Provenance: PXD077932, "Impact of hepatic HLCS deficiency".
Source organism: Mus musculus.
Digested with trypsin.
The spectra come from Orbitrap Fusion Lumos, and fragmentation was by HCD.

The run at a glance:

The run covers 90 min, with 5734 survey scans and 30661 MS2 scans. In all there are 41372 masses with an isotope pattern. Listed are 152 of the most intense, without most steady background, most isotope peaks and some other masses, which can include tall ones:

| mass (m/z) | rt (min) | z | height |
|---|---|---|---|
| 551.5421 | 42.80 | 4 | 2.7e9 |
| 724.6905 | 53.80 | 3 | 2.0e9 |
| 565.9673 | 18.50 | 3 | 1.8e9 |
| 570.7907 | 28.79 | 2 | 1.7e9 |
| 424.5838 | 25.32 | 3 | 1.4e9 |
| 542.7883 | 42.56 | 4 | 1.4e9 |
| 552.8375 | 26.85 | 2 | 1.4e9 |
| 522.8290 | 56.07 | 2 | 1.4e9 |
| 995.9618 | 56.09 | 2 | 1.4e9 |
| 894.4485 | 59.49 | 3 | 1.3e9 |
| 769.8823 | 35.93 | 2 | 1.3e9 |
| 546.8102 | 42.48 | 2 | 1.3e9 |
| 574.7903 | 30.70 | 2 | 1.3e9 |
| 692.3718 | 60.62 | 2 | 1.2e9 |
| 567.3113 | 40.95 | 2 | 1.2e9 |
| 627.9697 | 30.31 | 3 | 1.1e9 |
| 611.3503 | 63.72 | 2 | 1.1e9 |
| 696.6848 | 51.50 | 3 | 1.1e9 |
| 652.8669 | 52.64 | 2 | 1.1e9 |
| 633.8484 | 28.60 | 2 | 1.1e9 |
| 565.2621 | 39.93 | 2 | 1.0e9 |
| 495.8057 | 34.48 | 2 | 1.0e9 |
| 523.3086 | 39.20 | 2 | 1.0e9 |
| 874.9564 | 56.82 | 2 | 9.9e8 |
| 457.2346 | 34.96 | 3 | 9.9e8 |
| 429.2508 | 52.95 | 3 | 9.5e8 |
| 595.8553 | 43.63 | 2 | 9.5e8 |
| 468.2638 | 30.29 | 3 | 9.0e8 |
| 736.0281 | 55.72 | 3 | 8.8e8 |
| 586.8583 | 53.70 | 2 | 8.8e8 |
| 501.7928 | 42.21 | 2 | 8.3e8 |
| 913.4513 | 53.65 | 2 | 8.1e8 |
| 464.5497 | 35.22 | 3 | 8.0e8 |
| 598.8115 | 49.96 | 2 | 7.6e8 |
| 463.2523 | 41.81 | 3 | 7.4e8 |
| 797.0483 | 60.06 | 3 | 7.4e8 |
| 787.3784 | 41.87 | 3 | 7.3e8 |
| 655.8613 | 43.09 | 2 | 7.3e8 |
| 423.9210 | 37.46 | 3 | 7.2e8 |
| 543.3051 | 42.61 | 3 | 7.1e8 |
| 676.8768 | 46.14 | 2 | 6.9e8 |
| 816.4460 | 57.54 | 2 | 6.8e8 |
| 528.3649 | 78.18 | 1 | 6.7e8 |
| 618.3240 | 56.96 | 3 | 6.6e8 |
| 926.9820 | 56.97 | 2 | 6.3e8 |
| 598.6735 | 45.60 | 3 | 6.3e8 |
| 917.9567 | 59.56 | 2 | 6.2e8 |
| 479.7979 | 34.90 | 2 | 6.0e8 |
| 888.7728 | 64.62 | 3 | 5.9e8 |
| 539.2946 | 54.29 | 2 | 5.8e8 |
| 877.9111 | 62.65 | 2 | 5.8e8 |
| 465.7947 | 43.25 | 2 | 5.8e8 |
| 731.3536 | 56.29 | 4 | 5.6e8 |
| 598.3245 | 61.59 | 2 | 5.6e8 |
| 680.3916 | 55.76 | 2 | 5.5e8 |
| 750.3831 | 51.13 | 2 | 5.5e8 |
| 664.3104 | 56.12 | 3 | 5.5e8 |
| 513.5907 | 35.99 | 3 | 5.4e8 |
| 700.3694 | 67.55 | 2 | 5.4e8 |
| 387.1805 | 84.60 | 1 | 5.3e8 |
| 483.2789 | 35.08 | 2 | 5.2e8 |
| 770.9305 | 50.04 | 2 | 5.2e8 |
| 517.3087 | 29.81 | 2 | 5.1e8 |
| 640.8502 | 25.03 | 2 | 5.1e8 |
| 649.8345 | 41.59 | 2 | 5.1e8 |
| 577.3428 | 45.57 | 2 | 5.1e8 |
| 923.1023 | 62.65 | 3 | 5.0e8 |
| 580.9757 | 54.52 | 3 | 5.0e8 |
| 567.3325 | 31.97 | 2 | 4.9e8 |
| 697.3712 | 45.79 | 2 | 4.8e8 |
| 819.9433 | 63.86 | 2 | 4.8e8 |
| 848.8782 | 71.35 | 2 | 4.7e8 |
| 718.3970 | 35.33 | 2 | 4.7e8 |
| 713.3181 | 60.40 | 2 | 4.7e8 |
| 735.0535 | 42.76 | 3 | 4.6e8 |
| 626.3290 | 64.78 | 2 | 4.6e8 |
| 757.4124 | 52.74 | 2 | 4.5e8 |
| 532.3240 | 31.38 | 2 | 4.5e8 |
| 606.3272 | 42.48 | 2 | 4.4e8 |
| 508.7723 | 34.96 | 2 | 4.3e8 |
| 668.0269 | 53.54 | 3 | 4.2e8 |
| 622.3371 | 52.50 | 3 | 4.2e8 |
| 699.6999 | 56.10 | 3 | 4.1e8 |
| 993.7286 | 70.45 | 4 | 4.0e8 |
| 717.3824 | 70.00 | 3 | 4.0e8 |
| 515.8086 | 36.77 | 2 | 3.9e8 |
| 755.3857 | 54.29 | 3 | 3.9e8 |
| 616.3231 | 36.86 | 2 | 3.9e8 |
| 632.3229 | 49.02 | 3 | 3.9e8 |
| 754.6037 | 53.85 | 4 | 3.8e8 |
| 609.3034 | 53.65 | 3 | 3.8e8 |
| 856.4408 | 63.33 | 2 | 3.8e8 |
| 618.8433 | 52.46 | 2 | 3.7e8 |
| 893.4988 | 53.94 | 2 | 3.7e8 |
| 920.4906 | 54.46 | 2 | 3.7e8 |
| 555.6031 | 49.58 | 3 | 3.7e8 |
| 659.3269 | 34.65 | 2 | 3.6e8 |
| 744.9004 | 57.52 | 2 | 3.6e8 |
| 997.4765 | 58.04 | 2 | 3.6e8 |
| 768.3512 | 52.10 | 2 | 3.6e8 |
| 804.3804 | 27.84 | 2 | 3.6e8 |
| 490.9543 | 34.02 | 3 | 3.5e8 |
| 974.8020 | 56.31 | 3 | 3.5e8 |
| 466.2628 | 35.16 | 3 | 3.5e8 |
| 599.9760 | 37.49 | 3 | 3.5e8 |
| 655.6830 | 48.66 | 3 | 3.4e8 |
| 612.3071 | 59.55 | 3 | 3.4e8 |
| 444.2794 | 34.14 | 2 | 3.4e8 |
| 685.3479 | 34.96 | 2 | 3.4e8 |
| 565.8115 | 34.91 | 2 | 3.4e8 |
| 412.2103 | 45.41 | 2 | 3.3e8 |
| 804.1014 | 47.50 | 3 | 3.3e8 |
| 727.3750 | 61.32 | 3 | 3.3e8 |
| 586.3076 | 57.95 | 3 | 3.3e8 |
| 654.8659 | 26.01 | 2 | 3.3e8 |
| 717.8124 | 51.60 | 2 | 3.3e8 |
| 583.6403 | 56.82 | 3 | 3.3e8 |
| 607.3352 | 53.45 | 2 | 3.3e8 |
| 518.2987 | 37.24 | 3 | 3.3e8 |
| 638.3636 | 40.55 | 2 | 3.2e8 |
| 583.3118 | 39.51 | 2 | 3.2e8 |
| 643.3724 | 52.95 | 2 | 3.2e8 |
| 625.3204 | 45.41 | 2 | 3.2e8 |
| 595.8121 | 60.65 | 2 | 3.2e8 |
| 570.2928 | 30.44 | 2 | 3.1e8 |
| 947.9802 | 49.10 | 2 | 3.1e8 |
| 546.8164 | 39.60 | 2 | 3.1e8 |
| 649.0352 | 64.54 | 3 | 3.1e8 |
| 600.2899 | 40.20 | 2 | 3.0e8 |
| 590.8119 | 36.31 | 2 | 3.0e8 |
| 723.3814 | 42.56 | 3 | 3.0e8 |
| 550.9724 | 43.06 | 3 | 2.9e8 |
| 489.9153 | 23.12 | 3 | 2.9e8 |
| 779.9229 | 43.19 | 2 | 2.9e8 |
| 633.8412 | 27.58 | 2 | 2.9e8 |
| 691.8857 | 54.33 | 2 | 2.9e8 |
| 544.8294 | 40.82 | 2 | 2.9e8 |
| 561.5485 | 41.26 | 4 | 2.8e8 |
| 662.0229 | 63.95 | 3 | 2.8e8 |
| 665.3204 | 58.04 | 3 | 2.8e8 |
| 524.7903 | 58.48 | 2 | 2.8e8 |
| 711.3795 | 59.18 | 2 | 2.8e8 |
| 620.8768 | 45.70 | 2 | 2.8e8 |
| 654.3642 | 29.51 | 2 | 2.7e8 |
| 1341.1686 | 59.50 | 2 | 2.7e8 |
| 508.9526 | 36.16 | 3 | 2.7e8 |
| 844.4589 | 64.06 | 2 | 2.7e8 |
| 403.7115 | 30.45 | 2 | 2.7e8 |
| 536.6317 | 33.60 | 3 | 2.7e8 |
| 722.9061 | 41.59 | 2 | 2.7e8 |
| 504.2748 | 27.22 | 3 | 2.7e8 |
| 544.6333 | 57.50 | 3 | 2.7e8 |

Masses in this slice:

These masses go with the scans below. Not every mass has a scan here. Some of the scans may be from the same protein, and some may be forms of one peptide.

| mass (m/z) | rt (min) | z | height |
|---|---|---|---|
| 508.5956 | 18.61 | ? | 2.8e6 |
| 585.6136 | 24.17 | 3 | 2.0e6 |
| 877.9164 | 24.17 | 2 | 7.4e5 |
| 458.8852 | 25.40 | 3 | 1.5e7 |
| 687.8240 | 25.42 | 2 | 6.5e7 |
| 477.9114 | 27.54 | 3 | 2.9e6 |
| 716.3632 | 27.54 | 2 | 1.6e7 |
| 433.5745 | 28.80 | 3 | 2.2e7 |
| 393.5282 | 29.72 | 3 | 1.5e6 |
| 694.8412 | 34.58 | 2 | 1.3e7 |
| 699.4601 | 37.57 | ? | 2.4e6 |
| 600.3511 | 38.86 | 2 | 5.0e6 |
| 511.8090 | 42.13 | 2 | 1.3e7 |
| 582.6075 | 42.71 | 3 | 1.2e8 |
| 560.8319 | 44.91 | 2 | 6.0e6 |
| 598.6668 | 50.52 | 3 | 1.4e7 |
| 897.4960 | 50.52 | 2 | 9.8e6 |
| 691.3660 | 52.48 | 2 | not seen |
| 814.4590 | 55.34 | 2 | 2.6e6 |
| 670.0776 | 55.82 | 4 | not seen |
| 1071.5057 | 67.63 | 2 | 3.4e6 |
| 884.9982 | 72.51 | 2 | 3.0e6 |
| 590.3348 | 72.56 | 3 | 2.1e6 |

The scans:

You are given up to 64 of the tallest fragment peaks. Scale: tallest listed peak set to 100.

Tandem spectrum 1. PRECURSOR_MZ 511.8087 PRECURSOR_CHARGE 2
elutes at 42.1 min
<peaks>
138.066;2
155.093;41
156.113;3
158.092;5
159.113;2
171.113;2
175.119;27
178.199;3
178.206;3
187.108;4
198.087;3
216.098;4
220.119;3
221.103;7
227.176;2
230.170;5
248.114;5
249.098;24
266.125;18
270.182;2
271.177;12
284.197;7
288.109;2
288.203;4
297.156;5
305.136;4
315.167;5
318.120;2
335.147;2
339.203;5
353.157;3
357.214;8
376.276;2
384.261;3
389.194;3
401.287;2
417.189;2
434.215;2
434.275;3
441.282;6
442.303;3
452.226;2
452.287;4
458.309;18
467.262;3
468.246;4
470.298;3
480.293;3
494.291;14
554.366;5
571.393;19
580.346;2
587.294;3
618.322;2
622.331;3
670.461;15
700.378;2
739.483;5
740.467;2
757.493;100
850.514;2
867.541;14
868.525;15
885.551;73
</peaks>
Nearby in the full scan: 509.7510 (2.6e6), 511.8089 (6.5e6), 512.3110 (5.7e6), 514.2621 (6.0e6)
Ranking:
  HQSVIGLLR: 99%
Source protein: 60 kDa lysophospholipase (Aspg, A0JNU3)
Peak assignments:
158.09	y1-NH3
159.11	int(SV-CO)
171.11	int(IG)
175.12	y1
187.11	int(SV)
198.09	int(QS-H2O)
216.10	int(QS)
227.18	int(LL)
248.11	b2-H2O
249.10	b2-NH3
266.13	b2
270.18	int(VIG)
271.18	y2-NH3
284.20	int(IGL)
288.20	y2
297.16	int(QSV-H2O)
315.17	int(QSV)
335.15	b3-H2O
353.16	b3
357.21	int(SVIG)
384.26	y3-NH3
401.29	y3
434.22	b4-H2O
434.28	y8-H2O^2
441.28	y4-NH3
452.23	b4
458.31	y4
554.37	y5-NH3
571.39	y5
622.33	b6
670.46	y6
739.48	y7-H2O
740.47	y7-NH3
757.49	y7
867.54	y8-H2O
868.53	y8-NH3
885.55	y8

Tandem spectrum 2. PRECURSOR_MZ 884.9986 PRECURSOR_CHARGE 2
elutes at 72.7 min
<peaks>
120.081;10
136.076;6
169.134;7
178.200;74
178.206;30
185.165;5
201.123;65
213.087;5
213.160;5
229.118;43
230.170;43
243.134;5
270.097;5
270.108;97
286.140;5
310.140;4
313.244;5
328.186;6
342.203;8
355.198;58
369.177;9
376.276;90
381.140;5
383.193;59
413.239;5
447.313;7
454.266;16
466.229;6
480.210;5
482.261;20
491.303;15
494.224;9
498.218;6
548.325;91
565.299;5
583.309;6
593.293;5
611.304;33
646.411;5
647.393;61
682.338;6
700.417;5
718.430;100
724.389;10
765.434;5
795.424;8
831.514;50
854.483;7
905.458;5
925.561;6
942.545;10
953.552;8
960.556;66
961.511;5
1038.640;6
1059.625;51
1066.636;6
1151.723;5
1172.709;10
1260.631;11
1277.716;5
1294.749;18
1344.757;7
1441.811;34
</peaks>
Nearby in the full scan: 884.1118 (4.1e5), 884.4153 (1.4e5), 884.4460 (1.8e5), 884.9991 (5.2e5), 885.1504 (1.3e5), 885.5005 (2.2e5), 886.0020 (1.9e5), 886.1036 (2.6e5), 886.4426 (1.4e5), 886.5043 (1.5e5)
Ranking:
  DIVPGDIVEIAVGDK[TMT6plex]: 99%
Source protein: Sarcoplasmic/endoplasmic reticulum calcium ATPase 2 (Atp2a2, O55143)
Peak assignments:
185.17	int(IV-CO)
201.12	a2
213.16	int(IV)
229.12	b2
230.17	whole tag
243.13	int(EI)
270.11	int(PGD)
286.14	int(GDI)
328.19	b3
342.20	int(IVE)
369.18	int(VPGD)
376.28	y1
383.19	int(PGDI)
413.24	int(VEIA)
454.27	a5
482.26	b5
491.30	y2
548.33	y3
611.30	int(PGDIVE)
647.39	y4
700.42	y5-H2O
718.43	y5
831.51	y6
942.55	y7-H2O
960.56	y7
1059.63	y8
1172.71	y9
1344.76	y11
1441.81	y12

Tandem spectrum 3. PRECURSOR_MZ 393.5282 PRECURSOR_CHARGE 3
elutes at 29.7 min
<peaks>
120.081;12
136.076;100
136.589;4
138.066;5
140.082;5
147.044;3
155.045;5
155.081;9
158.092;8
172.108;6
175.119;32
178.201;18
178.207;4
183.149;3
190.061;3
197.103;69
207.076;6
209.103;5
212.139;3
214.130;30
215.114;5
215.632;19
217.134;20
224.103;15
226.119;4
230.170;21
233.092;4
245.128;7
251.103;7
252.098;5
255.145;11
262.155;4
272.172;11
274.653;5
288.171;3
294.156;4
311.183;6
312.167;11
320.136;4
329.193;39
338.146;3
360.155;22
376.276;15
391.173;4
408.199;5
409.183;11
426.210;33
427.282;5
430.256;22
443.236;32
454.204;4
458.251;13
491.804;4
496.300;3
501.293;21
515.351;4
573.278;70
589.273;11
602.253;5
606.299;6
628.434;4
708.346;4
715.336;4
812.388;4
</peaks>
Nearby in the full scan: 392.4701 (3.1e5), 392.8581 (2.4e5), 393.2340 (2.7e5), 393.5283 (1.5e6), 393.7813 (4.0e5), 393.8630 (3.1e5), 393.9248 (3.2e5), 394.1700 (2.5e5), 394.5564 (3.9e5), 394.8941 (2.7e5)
Ranking:
  GRPFDYNGPR: 99%
Source protein: Protein disulfide-isomerase A4 (Pdia4, P08003)
Peak assignments:
120.08	imm(F)
136.08	imm(Y)
136.59	y2^2
155.08	int(GP)
158.09	y1-NH3
175.12	y1
197.10	b2-NH3
214.13	b2
217.13	int(PF-CO)
245.13	int(PF)
255.15	y2-NH3
272.17	y2
294.16	b3-NH3
311.18	b3
312.17	y3-NH3
329.19	y3
360.16	int(PFD)
426.21	y4-NH3
430.26	a4
443.24	y4
454.20	b8^2
458.25	b4
573.28	b5
589.27	y5-NH3
606.30	y5

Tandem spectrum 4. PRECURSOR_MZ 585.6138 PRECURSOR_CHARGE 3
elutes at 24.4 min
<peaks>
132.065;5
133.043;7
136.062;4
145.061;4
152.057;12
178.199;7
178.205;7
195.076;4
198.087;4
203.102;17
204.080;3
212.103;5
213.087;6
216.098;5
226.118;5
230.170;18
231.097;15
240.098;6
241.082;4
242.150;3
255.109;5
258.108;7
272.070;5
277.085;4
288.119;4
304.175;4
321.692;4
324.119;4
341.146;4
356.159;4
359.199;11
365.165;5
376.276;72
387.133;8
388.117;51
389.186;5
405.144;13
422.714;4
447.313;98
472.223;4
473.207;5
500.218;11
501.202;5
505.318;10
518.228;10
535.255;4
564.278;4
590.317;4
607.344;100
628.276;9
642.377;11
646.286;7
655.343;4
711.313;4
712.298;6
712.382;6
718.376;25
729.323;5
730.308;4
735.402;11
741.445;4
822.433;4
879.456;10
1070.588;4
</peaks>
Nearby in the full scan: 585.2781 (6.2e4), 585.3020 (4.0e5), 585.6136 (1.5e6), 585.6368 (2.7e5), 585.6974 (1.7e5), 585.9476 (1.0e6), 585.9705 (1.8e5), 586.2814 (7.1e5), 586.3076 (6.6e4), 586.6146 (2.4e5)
Ranking:
  QEM[Oxidation]LQTEGSQC[Carbamidomethyl]AK[TMT6plex]: 99%
Source protein: V-type proton ATPase subunit H (Atp6v1h, Q8BVE3)
Peak assignments:
133.04	imm(C(cam))
145.06	int(GS)
198.09	int(SQ-H2O)
203.10	int(TE-CO)
213.09	int(TE-H2O)
216.10	int(SQ)
230.17	whole tag
231.10	int(TE)
240.10	b2-H2O
241.08	b2-NH3
242.15	int(LQ)
258.11	b2
277.09	int(EM[Oxidation])
288.12	int(TEG)
304.18	y3^2
341.15	b3-CH4SO
376.28	y1
387.13	b3-H2O
388.12	b3-NH3
389.19	int(M[Oxidation]LQ)
405.14	b3
447.31	y2
500.22	b4-H2O
501.20	b4-NH3
518.23	b4
564.28	parent-CH4SO^3
590.32	y3-NH3
607.34	y3
628.28	b5-H2O
646.29	b5
718.38	y4-NH3
729.32	b6-H2O
730.31	b6-NH3
735.40	y4
822.43	y5
879.46	y6

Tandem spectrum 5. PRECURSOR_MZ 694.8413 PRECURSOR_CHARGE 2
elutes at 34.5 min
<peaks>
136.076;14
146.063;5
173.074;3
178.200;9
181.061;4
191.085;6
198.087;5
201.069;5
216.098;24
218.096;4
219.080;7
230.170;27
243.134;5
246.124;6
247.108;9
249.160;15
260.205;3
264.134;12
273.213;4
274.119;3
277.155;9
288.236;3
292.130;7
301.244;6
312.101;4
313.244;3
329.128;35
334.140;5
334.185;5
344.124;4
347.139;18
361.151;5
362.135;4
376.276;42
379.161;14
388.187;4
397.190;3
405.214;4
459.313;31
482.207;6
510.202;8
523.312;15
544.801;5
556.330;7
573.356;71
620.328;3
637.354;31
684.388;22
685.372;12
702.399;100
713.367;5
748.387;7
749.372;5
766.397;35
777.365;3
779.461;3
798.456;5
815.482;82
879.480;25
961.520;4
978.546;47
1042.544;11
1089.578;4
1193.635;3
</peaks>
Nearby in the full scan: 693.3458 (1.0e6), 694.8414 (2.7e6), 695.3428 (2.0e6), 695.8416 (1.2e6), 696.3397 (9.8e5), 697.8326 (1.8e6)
Ranking:
  MSQYLENM[Oxidation]K[TMT6plex]: 99%
Source protein: NADH-cytochrome b5 reductase 3 (Cyb5r3, Q9DCN2)
Peak assignments:
136.08	imm(Y)
191.09	a2
201.07	b2-H2O
219.08	b2
230.17	whole tag
329.13	b3-H2O
347.14	b3
361.15	int(SQY-H2O)
376.28	y1
379.16	int(SQY)
405.21	int(QYL)
459.31	y2-CH4SO
482.21	a4
510.20	b4
523.31	y2
573.36	y3-CH4SO
620.33	y3-NH3
637.35	y3
702.40	y4-CH4SO
748.39	y4-H2O
749.37	y4-NH3
766.40	y4
815.48	y5-CH4SO
879.48	y5
978.55	y6-CH4SO
1042.54	y6
1193.64	y8-CH4SO

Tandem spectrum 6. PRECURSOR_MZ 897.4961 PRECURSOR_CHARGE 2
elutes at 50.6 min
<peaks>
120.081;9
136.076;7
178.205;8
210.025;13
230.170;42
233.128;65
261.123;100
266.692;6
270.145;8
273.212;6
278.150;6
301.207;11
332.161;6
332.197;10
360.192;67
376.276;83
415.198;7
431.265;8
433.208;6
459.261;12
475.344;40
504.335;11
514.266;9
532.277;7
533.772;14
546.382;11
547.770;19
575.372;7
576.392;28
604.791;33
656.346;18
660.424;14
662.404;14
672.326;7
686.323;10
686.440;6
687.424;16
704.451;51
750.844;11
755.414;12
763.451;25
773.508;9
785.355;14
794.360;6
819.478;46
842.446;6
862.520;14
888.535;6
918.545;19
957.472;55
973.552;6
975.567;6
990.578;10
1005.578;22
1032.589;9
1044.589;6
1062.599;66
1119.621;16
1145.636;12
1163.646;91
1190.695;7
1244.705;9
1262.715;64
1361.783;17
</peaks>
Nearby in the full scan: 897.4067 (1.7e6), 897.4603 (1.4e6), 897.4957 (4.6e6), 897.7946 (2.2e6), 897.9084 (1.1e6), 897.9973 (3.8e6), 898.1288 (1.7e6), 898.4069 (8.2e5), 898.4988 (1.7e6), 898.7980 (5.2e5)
Ranking:
  TAPYVVTGSVDQTVK[TMT6plex]: 99%
Source protein: Platelet-activating factor acetylhydrolase IB subunit beta (Pafah1b1, P63005)
Peak assignments:
136.08	imm(Y)
230.17	whole tag
233.13	int(PY-CO)
261.12	int(PY)
270.15	b3
332.16	int(APY)
360.19	int(PYV)
376.28	y1
415.20	b4-H2O
433.21	b4
459.26	int(PYVV)
475.34	y2
514.27	b5-H2O
532.28	b5
576.39	y3
686.44	y4-H2O
687.42	y4-NH3
704.45	y4
819.48	y5
918.55	y6
1005.58	y7
1044.59	y8-H2O
1062.60	y8
1145.64	y9-H2O
1163.65	y9
1244.71	y10-H2O
1262.72	y10
1361.78	y11

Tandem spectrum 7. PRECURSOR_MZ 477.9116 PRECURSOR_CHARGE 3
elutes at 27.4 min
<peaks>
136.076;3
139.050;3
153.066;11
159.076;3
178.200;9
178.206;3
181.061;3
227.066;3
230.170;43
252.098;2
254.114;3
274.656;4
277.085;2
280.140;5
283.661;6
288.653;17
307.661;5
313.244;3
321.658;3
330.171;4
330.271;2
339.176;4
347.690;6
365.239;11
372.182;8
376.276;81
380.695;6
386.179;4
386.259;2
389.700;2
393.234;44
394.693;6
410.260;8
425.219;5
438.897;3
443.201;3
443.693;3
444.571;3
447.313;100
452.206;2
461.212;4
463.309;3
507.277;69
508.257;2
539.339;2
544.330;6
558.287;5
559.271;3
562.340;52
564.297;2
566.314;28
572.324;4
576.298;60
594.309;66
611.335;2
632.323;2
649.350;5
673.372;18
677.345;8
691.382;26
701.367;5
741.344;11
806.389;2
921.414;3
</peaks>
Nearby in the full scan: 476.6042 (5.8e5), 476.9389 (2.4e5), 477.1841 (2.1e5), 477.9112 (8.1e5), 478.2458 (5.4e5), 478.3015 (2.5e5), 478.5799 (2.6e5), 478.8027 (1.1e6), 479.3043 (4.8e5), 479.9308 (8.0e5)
Ranking:
  [TMT6plex]-YNSM[Oxidation]EDAK[TMT6plex]: 99%
Source protein: Thioredoxin domain-containing protein 5 (Txndc5, Q91W90)
Peak assignments:
136.08	imm(Y)
230.17	whole tag
277.09	int(M[Oxidation]E)
365.24	a1
376.28	y1
393.23	b1
447.31	y2
507.28	b2
544.33	y3-H2O
562.34	y3
566.31	a3
576.30	b3-H2O
594.31	b3
673.37	y4-H2O
677.35	b4-CH4SO
691.38	y4
741.34	b4
806.39	b5-CH4SO
921.41	b6-CH4SO

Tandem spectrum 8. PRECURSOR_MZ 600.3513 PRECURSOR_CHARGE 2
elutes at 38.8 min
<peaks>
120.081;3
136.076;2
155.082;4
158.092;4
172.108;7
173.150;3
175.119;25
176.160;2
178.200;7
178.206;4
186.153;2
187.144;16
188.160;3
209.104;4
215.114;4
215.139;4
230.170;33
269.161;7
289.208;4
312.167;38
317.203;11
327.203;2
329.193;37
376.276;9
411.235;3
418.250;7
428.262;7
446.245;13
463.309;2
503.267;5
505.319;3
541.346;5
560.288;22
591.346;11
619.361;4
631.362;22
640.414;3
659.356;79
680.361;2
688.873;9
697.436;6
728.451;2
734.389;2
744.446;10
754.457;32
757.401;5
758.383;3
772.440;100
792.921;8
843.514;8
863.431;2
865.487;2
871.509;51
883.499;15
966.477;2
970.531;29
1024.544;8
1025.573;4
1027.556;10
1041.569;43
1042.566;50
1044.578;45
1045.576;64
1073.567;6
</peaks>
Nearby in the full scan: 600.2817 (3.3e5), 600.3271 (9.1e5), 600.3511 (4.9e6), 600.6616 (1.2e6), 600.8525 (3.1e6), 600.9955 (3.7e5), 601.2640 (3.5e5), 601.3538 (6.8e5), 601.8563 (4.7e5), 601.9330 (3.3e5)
Ranking:
  [TMT6plex]-SEGGVLVPGR: 99%
Source protein: 60 kDa lysophospholipase (Aspg, A0JNU3)
Peak assignments:
155.08	int(PG)
158.09	y1-NH3
175.12	y1
215.11	y2-NH3
230.17	whole tag
289.21	a1
312.17	y3-NH3
317.20	b1
327.20	int(GGVL)
329.19	y3
411.24	y4-NH3
418.25	a2
428.26	y4
446.25	b2
503.27	b3
541.35	y5
560.29	b4
591.35	parent-H2O^2
631.36	a5
640.41	y6
659.36	b5
697.44	y7
744.45	a6
754.46	y8
772.44	b6
843.51	a7
865.49	y9-H2O
871.51	b7
883.50	y9

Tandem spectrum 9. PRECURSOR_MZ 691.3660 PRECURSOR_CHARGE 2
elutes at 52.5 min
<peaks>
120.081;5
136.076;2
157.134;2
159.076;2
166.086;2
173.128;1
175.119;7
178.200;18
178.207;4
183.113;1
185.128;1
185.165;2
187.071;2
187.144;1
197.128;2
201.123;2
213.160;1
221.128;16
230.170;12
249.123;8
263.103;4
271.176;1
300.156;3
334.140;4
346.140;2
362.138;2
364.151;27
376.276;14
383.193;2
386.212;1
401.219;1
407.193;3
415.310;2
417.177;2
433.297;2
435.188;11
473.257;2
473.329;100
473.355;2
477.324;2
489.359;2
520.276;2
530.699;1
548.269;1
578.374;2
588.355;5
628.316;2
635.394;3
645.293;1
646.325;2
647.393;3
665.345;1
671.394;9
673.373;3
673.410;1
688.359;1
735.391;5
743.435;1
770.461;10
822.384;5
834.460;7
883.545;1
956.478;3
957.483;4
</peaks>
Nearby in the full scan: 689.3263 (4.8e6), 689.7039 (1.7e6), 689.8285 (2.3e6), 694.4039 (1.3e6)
Ranking:
  TFDAIVM[Oxidation]DPK[TMT6plex]: 99%
Source protein: Protein disulfide-isomerase A4 (Pdia4, P08003)
Peak assignments:
120.08	imm(F)
157.13	int(AI-CO)
159.08	int(DA-CO)
185.13	int(AI)
185.17	int(IV-CO)
187.07	int(DA)
213.16	int(IV)
221.13	a2
230.17	whole tag
249.12	b2
263.10	int(FD)
300.16	int(DAI)
334.14	int(FDA)
346.14	b3-H2O
362.14	int(VM[Oxidation]D)
364.15	b3
376.28	y1
407.19	a4
417.18	b4-H2O
435.19	b4
473.33	y2
520.28	a5
548.27	b5
588.36	y3
671.39	y4-CH4SO
735.39	y4
770.46	y5-CH4SO
834.46	y5
883.55	y6-CH4SO

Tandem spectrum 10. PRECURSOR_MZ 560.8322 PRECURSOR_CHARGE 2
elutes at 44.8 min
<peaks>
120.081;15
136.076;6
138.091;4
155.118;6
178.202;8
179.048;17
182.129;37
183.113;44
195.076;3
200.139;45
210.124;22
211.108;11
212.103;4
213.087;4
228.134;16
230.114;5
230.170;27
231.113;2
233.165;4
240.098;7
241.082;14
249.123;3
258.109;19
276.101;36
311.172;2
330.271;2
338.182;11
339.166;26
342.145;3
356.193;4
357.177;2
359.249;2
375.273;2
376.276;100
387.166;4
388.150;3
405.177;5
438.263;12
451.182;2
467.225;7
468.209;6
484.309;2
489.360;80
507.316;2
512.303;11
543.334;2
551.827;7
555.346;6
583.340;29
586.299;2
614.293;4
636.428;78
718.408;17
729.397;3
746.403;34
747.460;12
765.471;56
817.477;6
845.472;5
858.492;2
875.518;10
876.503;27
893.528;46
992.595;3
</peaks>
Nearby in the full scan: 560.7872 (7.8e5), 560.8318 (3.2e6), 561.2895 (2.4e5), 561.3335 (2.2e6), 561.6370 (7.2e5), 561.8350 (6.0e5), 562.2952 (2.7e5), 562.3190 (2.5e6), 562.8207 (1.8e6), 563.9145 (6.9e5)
Ranking:
  QVQEFLK[TMT6plex]: 99%
Source protein: Protein disulfide-isomerase A4 (Pdia4, P08003)
Peak assignments:
120.08	imm(F)
200.14	a2
210.12	b2-H2O
211.11	b2-NH3
228.13	b2
230.11	int(QE-CO)
230.17	whole tag
240.10	int(QE-H2O)
258.11	int(QE)
338.18	b3-H2O
339.17	b3-NH3
356.19	b3
357.18	int(VQE)
359.25	y1-NH3
376.28	y1
387.17	int(QEF-H2O)
405.18	int(QEF)
438.26	y5-H2O^2
467.23	b4-H2O
468.21	b4-NH3
489.36	y2
551.83	parent-H2O^2
614.29	b5-H2O
636.43	y3
747.46	y4-H2O
765.47	y4
875.52	y5-H2O
876.50	y5-NH3
893.53	y5
992.60	y6

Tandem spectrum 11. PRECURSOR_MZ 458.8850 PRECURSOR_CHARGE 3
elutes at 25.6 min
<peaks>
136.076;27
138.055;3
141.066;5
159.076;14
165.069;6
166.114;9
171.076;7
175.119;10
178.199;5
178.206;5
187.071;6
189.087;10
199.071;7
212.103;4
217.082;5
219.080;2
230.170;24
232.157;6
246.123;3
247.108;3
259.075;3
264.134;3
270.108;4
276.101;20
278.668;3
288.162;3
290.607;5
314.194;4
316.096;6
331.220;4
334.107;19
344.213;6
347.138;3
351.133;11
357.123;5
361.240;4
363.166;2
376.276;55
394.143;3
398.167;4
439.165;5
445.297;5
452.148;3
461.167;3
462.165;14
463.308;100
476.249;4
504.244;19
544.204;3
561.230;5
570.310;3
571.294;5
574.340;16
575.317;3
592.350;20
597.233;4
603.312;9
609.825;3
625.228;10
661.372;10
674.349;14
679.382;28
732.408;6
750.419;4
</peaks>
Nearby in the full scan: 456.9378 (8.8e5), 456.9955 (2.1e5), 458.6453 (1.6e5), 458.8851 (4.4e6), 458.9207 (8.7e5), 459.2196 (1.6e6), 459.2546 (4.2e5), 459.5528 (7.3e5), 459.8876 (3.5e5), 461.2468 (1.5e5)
Ranking:
  DAM[Oxidation]QYASESK[TMT6plex]: 99%
Source protein: Clathrin heavy chain 1 (Cltc, Q68FD5)
Peak assignments:
136.08	imm(Y)
159.08	a2
187.07	b2
189.09	int(SE-CO)
199.07	int(SE-H2O)
217.08	int(SE)
219.08	int(AM[Oxidation])
230.17	whole tag
232.16	y2^2
270.11	b3-CH4SO
276.10	int(M[Oxidation]Q)
288.16	y3-NH3^2
316.10	b3-H2O
334.11	b3
347.14	int(AM[Oxidation]Q)
363.17	int(QYA)
376.28	y1
398.17	b4-CH4SO
439.17	int(M[Oxidation]QY)
445.30	y2-H2O
462.17	b4
463.31	y2
561.23	b5-CH4SO
574.34	y3-H2O
592.35	y3
597.23	a5
625.23	b5
661.37	y4-H2O
679.38	y4
732.41	y5-H2O
750.42	y5

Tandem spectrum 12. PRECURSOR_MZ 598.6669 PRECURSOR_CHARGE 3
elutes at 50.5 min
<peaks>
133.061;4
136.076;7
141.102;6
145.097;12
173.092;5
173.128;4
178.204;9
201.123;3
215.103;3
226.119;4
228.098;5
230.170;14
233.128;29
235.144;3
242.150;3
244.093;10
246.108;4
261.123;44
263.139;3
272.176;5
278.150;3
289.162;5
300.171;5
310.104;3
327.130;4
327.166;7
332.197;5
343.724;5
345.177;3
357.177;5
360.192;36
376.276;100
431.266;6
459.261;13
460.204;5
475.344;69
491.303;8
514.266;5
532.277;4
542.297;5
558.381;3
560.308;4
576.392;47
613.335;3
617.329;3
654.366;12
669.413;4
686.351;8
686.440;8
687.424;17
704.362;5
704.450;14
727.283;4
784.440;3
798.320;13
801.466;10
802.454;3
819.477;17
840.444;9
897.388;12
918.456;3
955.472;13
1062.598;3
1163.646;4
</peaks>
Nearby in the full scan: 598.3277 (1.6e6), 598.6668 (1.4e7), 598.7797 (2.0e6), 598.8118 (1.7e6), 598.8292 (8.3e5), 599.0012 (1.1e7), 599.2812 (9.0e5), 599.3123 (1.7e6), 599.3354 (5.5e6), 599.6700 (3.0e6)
The same neutral mass as scan 6, in a different charge state and at about the same time. The peaks in common include scan 6's b5, y1, y2, y3, y4, y5, y8 and y9.
Ranking:
  TAPYVVTGSVDQTVK[TMT6plex]: 99%
Source protein: Platelet-activating factor acetylhydrolase IB subunit beta (Pafah1b1, P63005)
Peak assignments:
136.08	imm(Y)
145.10	a2
173.09	b2
173.13	int(VT-CO)
201.12	int(VT)
215.10	int(VD)
228.10	int(TGS-H2O)
230.17	whole tag
233.13	int(PY-CO)
235.14	int(YV-CO)
242.15	a3
244.09	int(DQ)
246.11	int(TGS)
261.12	int(PY)
263.14	int(YV)
343.72	y4-H2O^2
345.18	int(VTGS)
360.19	int(PYV)
376.28	y1
459.26	int(PYVV)
475.34	y2
514.27	b5-H2O
532.28	b5
558.38	y3-H2O
560.31	int(PYVVT)
576.39	y3
613.34	b6-H2O
617.33	int(PYVVTG)
686.44	y4-H2O
687.42	y4-NH3
704.45	y4
801.47	y5-H2O
802.45	y5-NH3
819.48	y5
1062.60	y8
1163.65	y9

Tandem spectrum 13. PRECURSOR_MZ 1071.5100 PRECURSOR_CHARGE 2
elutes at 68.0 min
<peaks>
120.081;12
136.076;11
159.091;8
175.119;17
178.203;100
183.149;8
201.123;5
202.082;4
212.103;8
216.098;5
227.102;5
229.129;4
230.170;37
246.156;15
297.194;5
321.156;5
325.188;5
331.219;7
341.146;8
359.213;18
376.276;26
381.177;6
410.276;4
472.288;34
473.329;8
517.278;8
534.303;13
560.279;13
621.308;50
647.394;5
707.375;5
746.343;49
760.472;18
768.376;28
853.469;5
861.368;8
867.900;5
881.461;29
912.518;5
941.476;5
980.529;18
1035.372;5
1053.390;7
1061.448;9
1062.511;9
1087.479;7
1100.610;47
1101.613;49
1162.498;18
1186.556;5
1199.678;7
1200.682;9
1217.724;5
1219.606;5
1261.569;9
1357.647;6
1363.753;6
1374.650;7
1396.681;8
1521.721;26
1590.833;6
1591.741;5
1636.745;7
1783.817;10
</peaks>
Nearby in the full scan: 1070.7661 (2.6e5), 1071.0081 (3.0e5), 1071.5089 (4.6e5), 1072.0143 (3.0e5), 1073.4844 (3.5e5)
Ranking:
  [TMT6plex]-EFDFLVTAEDGEGAGEAR: 99%
Source protein: Striatin-3 (Strn3, Q9ERG2)
Peak assignments:
120.08	imm(F)
175.12	y1
201.12	int(VT)
229.13	y2-NH3
230.17	whole tag
246.16	y2
331.22	a1
359.21	b1
560.28	y6
621.31	b3
746.34	y8
768.38	b4
853.47	a5
861.37	y9
881.46	b5
980.53	b6
1061.45	y11
1062.51	parent-H2O^2
1162.50	y12
1261.57	y13
1374.65	y14
1396.68	b10
1521.72	y15
1636.75	y16
1783.82	y17

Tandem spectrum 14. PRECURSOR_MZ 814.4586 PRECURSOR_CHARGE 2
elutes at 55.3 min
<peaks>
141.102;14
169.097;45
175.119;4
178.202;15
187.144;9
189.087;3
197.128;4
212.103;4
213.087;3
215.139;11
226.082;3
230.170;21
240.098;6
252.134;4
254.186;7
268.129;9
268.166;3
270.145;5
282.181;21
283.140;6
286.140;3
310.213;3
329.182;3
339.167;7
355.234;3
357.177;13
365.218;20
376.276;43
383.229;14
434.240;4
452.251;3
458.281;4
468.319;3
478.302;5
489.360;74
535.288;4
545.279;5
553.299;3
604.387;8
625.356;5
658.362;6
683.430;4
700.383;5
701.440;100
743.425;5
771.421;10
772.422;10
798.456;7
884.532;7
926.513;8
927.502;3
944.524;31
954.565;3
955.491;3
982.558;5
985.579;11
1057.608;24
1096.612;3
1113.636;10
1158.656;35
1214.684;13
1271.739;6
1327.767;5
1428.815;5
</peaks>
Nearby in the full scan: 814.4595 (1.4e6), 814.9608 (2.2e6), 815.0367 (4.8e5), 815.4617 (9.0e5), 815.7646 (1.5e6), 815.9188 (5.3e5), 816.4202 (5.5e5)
Ranking:
  STPAITLENPDIK[TMT6plex]: 99%
Source protein: NADH-cytochrome b5 reductase 3 (Cyb5r3, Q9DCN2)
Peak assignments:
141.10	int(PA-CO)
169.10	int(PA)
187.14	int(IT-CO)
189.09	b2
197.13	int(IT-H2O)
212.10	int(NP)
213.09	int(PD)
215.14	int(IT)
230.17	whole tag
252.13	int(TPA-H2O)
268.13	b3-H2O
270.15	int(TPA)
282.18	int(PAI)
286.14	b3
329.18	a4
339.17	b4-H2O
357.18	b4
376.28	y1
383.23	int(TPAI)
452.25	b5-H2O
489.36	y2
553.30	b6-H2O
604.39	y3
625.36	int(PAITLE)
683.43	y4-H2O
701.44	y4
798.46	y5-NH3
926.51	y6-H2O
927.50	y6-NH3
944.52	y6
1057.61	y7
1158.66	y8
1271.74	y9

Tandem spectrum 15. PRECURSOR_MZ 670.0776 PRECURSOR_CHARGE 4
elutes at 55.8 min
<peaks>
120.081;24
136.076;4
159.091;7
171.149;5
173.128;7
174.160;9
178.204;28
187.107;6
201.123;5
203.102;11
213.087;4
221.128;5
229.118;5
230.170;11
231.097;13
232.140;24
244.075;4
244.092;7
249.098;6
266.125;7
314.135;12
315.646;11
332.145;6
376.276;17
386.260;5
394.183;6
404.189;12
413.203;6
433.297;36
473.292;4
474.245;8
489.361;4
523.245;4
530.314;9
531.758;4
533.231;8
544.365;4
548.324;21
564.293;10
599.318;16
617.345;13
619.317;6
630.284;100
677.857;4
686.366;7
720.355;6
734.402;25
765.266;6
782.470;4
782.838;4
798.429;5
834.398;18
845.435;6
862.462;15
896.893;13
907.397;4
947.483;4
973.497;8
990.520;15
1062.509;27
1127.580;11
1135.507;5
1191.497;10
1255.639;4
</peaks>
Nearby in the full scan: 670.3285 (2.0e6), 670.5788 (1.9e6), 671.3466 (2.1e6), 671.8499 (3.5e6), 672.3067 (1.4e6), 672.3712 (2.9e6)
Ranking:
  TETVC[Carbamidomethyl]TFQDGALVQHQQWDGK[TMT6plex]: 99%
Source protein: Fatty acid-binding protein 5 (Fabp5, Q05816)
Peak assignments:
120.08	imm(F)
159.09	imm(W)
203.10	a2
213.09	b2-H2O
230.17	whole tag
231.10	b2
244.09	int(DGA)
314.14	b3-H2O
332.15	b3
376.28	y1
394.18	int(QHQ)
413.20	b4-H2O
433.30	y2
530.31	y3-H2O
548.32	y3
564.29	y7^2
619.32	y8-H2O^2
677.86	y9^2
734.40	y4
798.43	y12^2
845.44	y5-NH3
862.46	y5
973.50	y6-NH3
990.52	y6
1127.58	y7
1255.64	y8

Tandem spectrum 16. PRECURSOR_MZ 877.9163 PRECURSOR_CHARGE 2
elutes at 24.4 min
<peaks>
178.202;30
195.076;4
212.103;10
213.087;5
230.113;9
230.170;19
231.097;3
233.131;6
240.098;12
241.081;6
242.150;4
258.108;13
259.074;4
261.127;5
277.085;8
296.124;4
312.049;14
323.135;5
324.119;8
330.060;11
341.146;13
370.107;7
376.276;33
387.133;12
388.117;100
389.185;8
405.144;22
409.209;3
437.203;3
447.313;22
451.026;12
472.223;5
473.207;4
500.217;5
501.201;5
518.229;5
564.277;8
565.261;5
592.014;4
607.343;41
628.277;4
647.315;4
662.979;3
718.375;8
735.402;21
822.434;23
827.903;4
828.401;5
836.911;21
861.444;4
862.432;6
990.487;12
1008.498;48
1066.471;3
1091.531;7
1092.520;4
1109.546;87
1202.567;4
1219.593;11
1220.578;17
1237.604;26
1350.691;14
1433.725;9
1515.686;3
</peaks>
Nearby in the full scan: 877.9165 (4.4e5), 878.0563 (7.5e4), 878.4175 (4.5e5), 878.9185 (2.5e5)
The same neutral mass as scan 4, at another charge and at about the same time. The peaks in common include scan 4's b2, b3, b4, y1, y2, y3, y4 and y5.
Ranking:
  QEM[Oxidation]LQTEGSQC[Carbamidomethyl]AK[TMT6plex]: 99%
Source protein: V-type proton ATPase subunit H (Atp6v1h, Q8BVE3)
Peak assignments:
213.09	int(TE-H2O)
230.11	a2
230.17	whole tag
231.10	int(TE)
233.13	int(M[Oxidation]L-CO)
240.10	b2-H2O
241.08	b2-NH3
242.15	int(LQ)
258.11	b2
259.07	int(EM[Oxidation]-H2O)
261.13	int(M[Oxidation]L)
277.09	int(EM[Oxidation])
341.15	b3-CH4SO
376.28	y1
387.13	b3-H2O
388.12	b3-NH3
389.19	int(M[Oxidation]LQ)
405.14	b3
447.31	y2
500.22	b4-H2O
501.20	b4-NH3
518.23	b4
607.34	y3
628.28	b5-H2O
718.38	y4-NH3
735.40	y4
822.43	y5
861.44	y6-H2O
862.43	y6-NH3
990.49	y7-H2O
1008.50	y7
1091.53	y8-H2O
1092.52	y8-NH3
1109.55	y8
1219.59	y9-H2O
1220.58	y9-NH3
1237.60	y9
1350.69	y10
1433.73	y11-CH4SO

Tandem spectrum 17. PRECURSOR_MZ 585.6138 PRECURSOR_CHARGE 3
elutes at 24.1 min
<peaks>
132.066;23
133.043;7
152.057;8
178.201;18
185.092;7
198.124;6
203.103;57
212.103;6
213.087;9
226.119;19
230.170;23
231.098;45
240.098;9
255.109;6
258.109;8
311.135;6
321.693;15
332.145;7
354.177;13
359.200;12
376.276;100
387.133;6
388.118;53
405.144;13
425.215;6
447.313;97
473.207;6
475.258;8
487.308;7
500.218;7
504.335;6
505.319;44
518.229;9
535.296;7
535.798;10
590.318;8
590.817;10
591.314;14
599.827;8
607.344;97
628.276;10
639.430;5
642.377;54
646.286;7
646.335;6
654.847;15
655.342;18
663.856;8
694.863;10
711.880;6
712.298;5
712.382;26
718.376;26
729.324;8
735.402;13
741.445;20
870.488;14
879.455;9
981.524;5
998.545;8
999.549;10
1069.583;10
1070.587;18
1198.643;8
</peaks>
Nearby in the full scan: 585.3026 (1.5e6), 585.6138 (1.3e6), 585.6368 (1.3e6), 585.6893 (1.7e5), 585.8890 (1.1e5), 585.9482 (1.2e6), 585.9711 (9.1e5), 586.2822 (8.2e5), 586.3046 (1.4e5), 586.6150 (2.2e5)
The same precursor as scan 4 and at about the same time. Recurring here: scan 4's b3, b4, b5, y1, y2, y3, y4 and y6.
Ranking:
  QEM[Oxidation]LQTEGSQC[Carbamidomethyl]AK[TMT6plex]: 99%
Source protein: V-type proton ATPase subunit H (Atp6v1h, Q8BVE3)
Peak assignments:
133.04	imm(C(cam))
203.10	int(TE-CO)
213.09	int(TE-H2O)
230.17	whole tag
231.10	int(TE)
240.10	b2-H2O
258.11	b2
376.28	y1
387.13	b3-H2O
388.12	b3-NH3
405.14	b3
447.31	y2
500.22	b4-H2O
518.23	b4
590.32	y3-NH3
607.34	y3
628.28	b5-H2O
646.29	b5
718.38	y4-NH3
729.32	b6-H2O
735.40	y4
879.46	y6

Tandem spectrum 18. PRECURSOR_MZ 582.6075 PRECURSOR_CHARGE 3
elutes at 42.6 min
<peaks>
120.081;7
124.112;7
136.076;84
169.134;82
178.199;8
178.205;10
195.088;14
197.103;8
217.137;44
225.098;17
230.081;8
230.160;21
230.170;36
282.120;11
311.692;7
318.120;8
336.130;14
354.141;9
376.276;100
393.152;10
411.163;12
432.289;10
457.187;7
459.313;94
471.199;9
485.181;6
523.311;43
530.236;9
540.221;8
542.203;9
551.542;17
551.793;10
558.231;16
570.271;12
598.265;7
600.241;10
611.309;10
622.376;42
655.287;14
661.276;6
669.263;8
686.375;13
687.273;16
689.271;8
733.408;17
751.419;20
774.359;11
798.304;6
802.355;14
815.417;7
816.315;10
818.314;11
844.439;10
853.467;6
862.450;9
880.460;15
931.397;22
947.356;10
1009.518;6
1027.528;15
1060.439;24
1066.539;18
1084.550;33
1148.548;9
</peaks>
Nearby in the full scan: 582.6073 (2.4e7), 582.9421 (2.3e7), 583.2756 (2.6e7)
Ranking:
  LMESHGFEEYM[Oxidation]K[TMT6plex]: 99%
Source protein: Fatty acid-binding protein 5 (Fabp5, Q05816)
Peak assignments:
120.08	imm(F)
136.08	imm(Y)
217.14	a2
230.17	whole tag
282.12	int(SHG)
336.13	int(ESH-H2O)
354.14	int(ESH)
376.28	y1
411.16	int(ESHG)
459.31	y2-CH4SO
471.20	int(HGFE)
485.18	int(MESH)
523.31	y2
570.27	a5
598.27	b5
622.38	y3-CH4SO
655.29	b6
686.38	y3
751.42	y4-CH4SO
774.36	a7
802.36	b7
815.42	y4
880.46	y5-CH4SO
931.40	b8
1027.53	y6-CH4SO
1060.44	b9
1084.55	y7-CH4SO
1148.55	y7

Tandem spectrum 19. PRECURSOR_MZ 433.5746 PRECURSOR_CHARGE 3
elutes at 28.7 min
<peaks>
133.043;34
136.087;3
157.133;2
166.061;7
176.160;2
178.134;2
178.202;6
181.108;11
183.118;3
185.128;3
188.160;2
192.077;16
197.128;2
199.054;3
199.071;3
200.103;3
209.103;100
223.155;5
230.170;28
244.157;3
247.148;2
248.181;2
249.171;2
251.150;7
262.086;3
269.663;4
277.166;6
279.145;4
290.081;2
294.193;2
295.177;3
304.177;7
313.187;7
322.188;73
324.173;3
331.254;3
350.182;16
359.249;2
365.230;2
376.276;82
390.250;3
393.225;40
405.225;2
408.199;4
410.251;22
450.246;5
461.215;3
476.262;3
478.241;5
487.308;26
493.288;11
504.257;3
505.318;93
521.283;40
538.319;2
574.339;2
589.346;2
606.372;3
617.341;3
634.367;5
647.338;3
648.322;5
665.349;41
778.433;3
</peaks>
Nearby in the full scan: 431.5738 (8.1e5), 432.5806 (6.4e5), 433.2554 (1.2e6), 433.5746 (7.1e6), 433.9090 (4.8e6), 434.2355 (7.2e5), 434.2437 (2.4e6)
Ranking:
  AHIAQLC[Carbamidomethyl]EK[TMT6plex]: 99%
Source protein: Clathrin heavy chain 1 (Cltc, Q68FD5)
Peak assignments:
133.04	imm(C(cam))
157.13	int(IA-CO)
181.11	a2
185.13	int(IA)
200.10	int(AQ)
209.10	b2
223.16	int(HI-CO)
230.17	whole tag
244.16	y2-H2O^2
251.15	int(HI)
262.09	int(C[Carbamidomethyl]E-CO)
290.08	int(C[Carbamidomethyl]E)
294.19	a3
304.18	b3-H2O
313.19	int(IAQ)
322.19	b3
324.17	y3-H2O^2
359.25	y1-NH3
365.23	a4
376.28	y1
393.23	b4
450.25	int(HIAQ)
487.31	y2-H2O
493.29	a5
504.26	b5-NH3
505.32	y2
521.28	b5
606.37	a6
617.34	b6-NH3
634.37	b6
647.34	y3-H2O
648.32	y3-NH3
665.35	y3
778.43	y4

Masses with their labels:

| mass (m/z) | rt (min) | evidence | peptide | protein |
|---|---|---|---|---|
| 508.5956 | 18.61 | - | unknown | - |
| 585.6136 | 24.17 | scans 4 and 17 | QEM[Oxidation]LQTEGSQC[Carbamidomethyl]AK[TMT6plex] | Atp6v1h |
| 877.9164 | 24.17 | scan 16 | QEM[Oxidation]LQTEGSQC[Carbamidomethyl]AK[TMT6plex] | Atp6v1h |
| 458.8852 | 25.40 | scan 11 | DAM[Oxidation]QYASESK[TMT6plex] | Cltc |
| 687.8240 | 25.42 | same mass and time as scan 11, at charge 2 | DAM[Oxidation]QYASESK[TMT6plex] | Cltc |
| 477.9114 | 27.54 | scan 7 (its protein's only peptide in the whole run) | [TMT6plex]-YNSM[Oxidation]EDAK[TMT6plex] | Txndc5 (rests on one peptide) |
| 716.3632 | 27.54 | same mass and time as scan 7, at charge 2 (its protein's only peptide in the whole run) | [TMT6plex]-YNSM[Oxidation]EDAK[TMT6plex] | Txndc5 (rests on one peptide) |
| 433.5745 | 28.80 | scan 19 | AHIAQLC[Carbamidomethyl]EK[TMT6plex] | Cltc |
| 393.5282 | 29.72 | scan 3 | GRPFDYNGPR | Pdia4 |
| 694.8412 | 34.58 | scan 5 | MSQYLENM[Oxidation]K[TMT6plex] | Cyb5r3 |
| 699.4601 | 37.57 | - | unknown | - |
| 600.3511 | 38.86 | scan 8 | [TMT6plex]-SEGGVLVPGR | Aspg |
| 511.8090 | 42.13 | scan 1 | HQSVIGLLR | Aspg |
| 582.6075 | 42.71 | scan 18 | LMESHGFEEYM[Oxidation]K[TMT6plex] | Fabp5 |
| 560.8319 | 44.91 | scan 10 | QVQEFLK[TMT6plex] | Pdia4 |
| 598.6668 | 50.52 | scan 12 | TAPYVVTGSVDQTVK[TMT6plex] | Pafah1b1 |
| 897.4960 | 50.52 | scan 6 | TAPYVVTGSVDQTVK[TMT6plex] | Pafah1b1 |
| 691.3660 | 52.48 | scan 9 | TFDAIVM[Oxidation]DPK[TMT6plex] | Pdia4 |
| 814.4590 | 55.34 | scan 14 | STPAITLENPDIK[TMT6plex] | Cyb5r3 |
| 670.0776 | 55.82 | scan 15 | TETVC[Carbamidomethyl]TFQDGALVQHQQWDGK[TMT6plex] | Fabp5 |
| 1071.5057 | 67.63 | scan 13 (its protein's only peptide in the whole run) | [TMT6plex]-EFDFLVTAEDGEGAGEAR | Strn3 (rests on one peptide) |
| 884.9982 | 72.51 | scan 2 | DIVPGDIVEIAVGDK[TMT6plex] | Atp2a2 |
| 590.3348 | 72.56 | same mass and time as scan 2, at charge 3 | DIVPGDIVEIAVGDK[TMT6plex] | Atp2a2 |

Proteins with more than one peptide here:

- Scans 1 and 8: 2 peptides of 60 kDa lysophospholipase (Aspg, A0JNU3). These scans cover residues 24-33 and 476-484 of its 564 residues.
- Scans 3, 9 and 10: 3 peptides of Protein disulfide-isomerase A4 (Pdia4, P08003). These scans cover residues 254-263, 288-294 and 527-536 of its 638 residues.
- Scans 5 and 14: 2 peptides of NADH-cytochrome b5 reductase 3 (Cyb5r3, Q9DCN2). These scans cover residues 30-42 and 127-135 of its 301 residues.
- Scans 11 and 19: 2 peptides of Clathrin heavy chain 1 (Cltc, Q68FD5). These scans cover residues 611-619 and 1536-1545 of its 1675 residues.
- Scans 15 and 18: 2 peptides of Fatty acid-binding protein 5 (Fabp5, Q05816). These scans cover residues 13-24 and 83-103 of its 135 residues.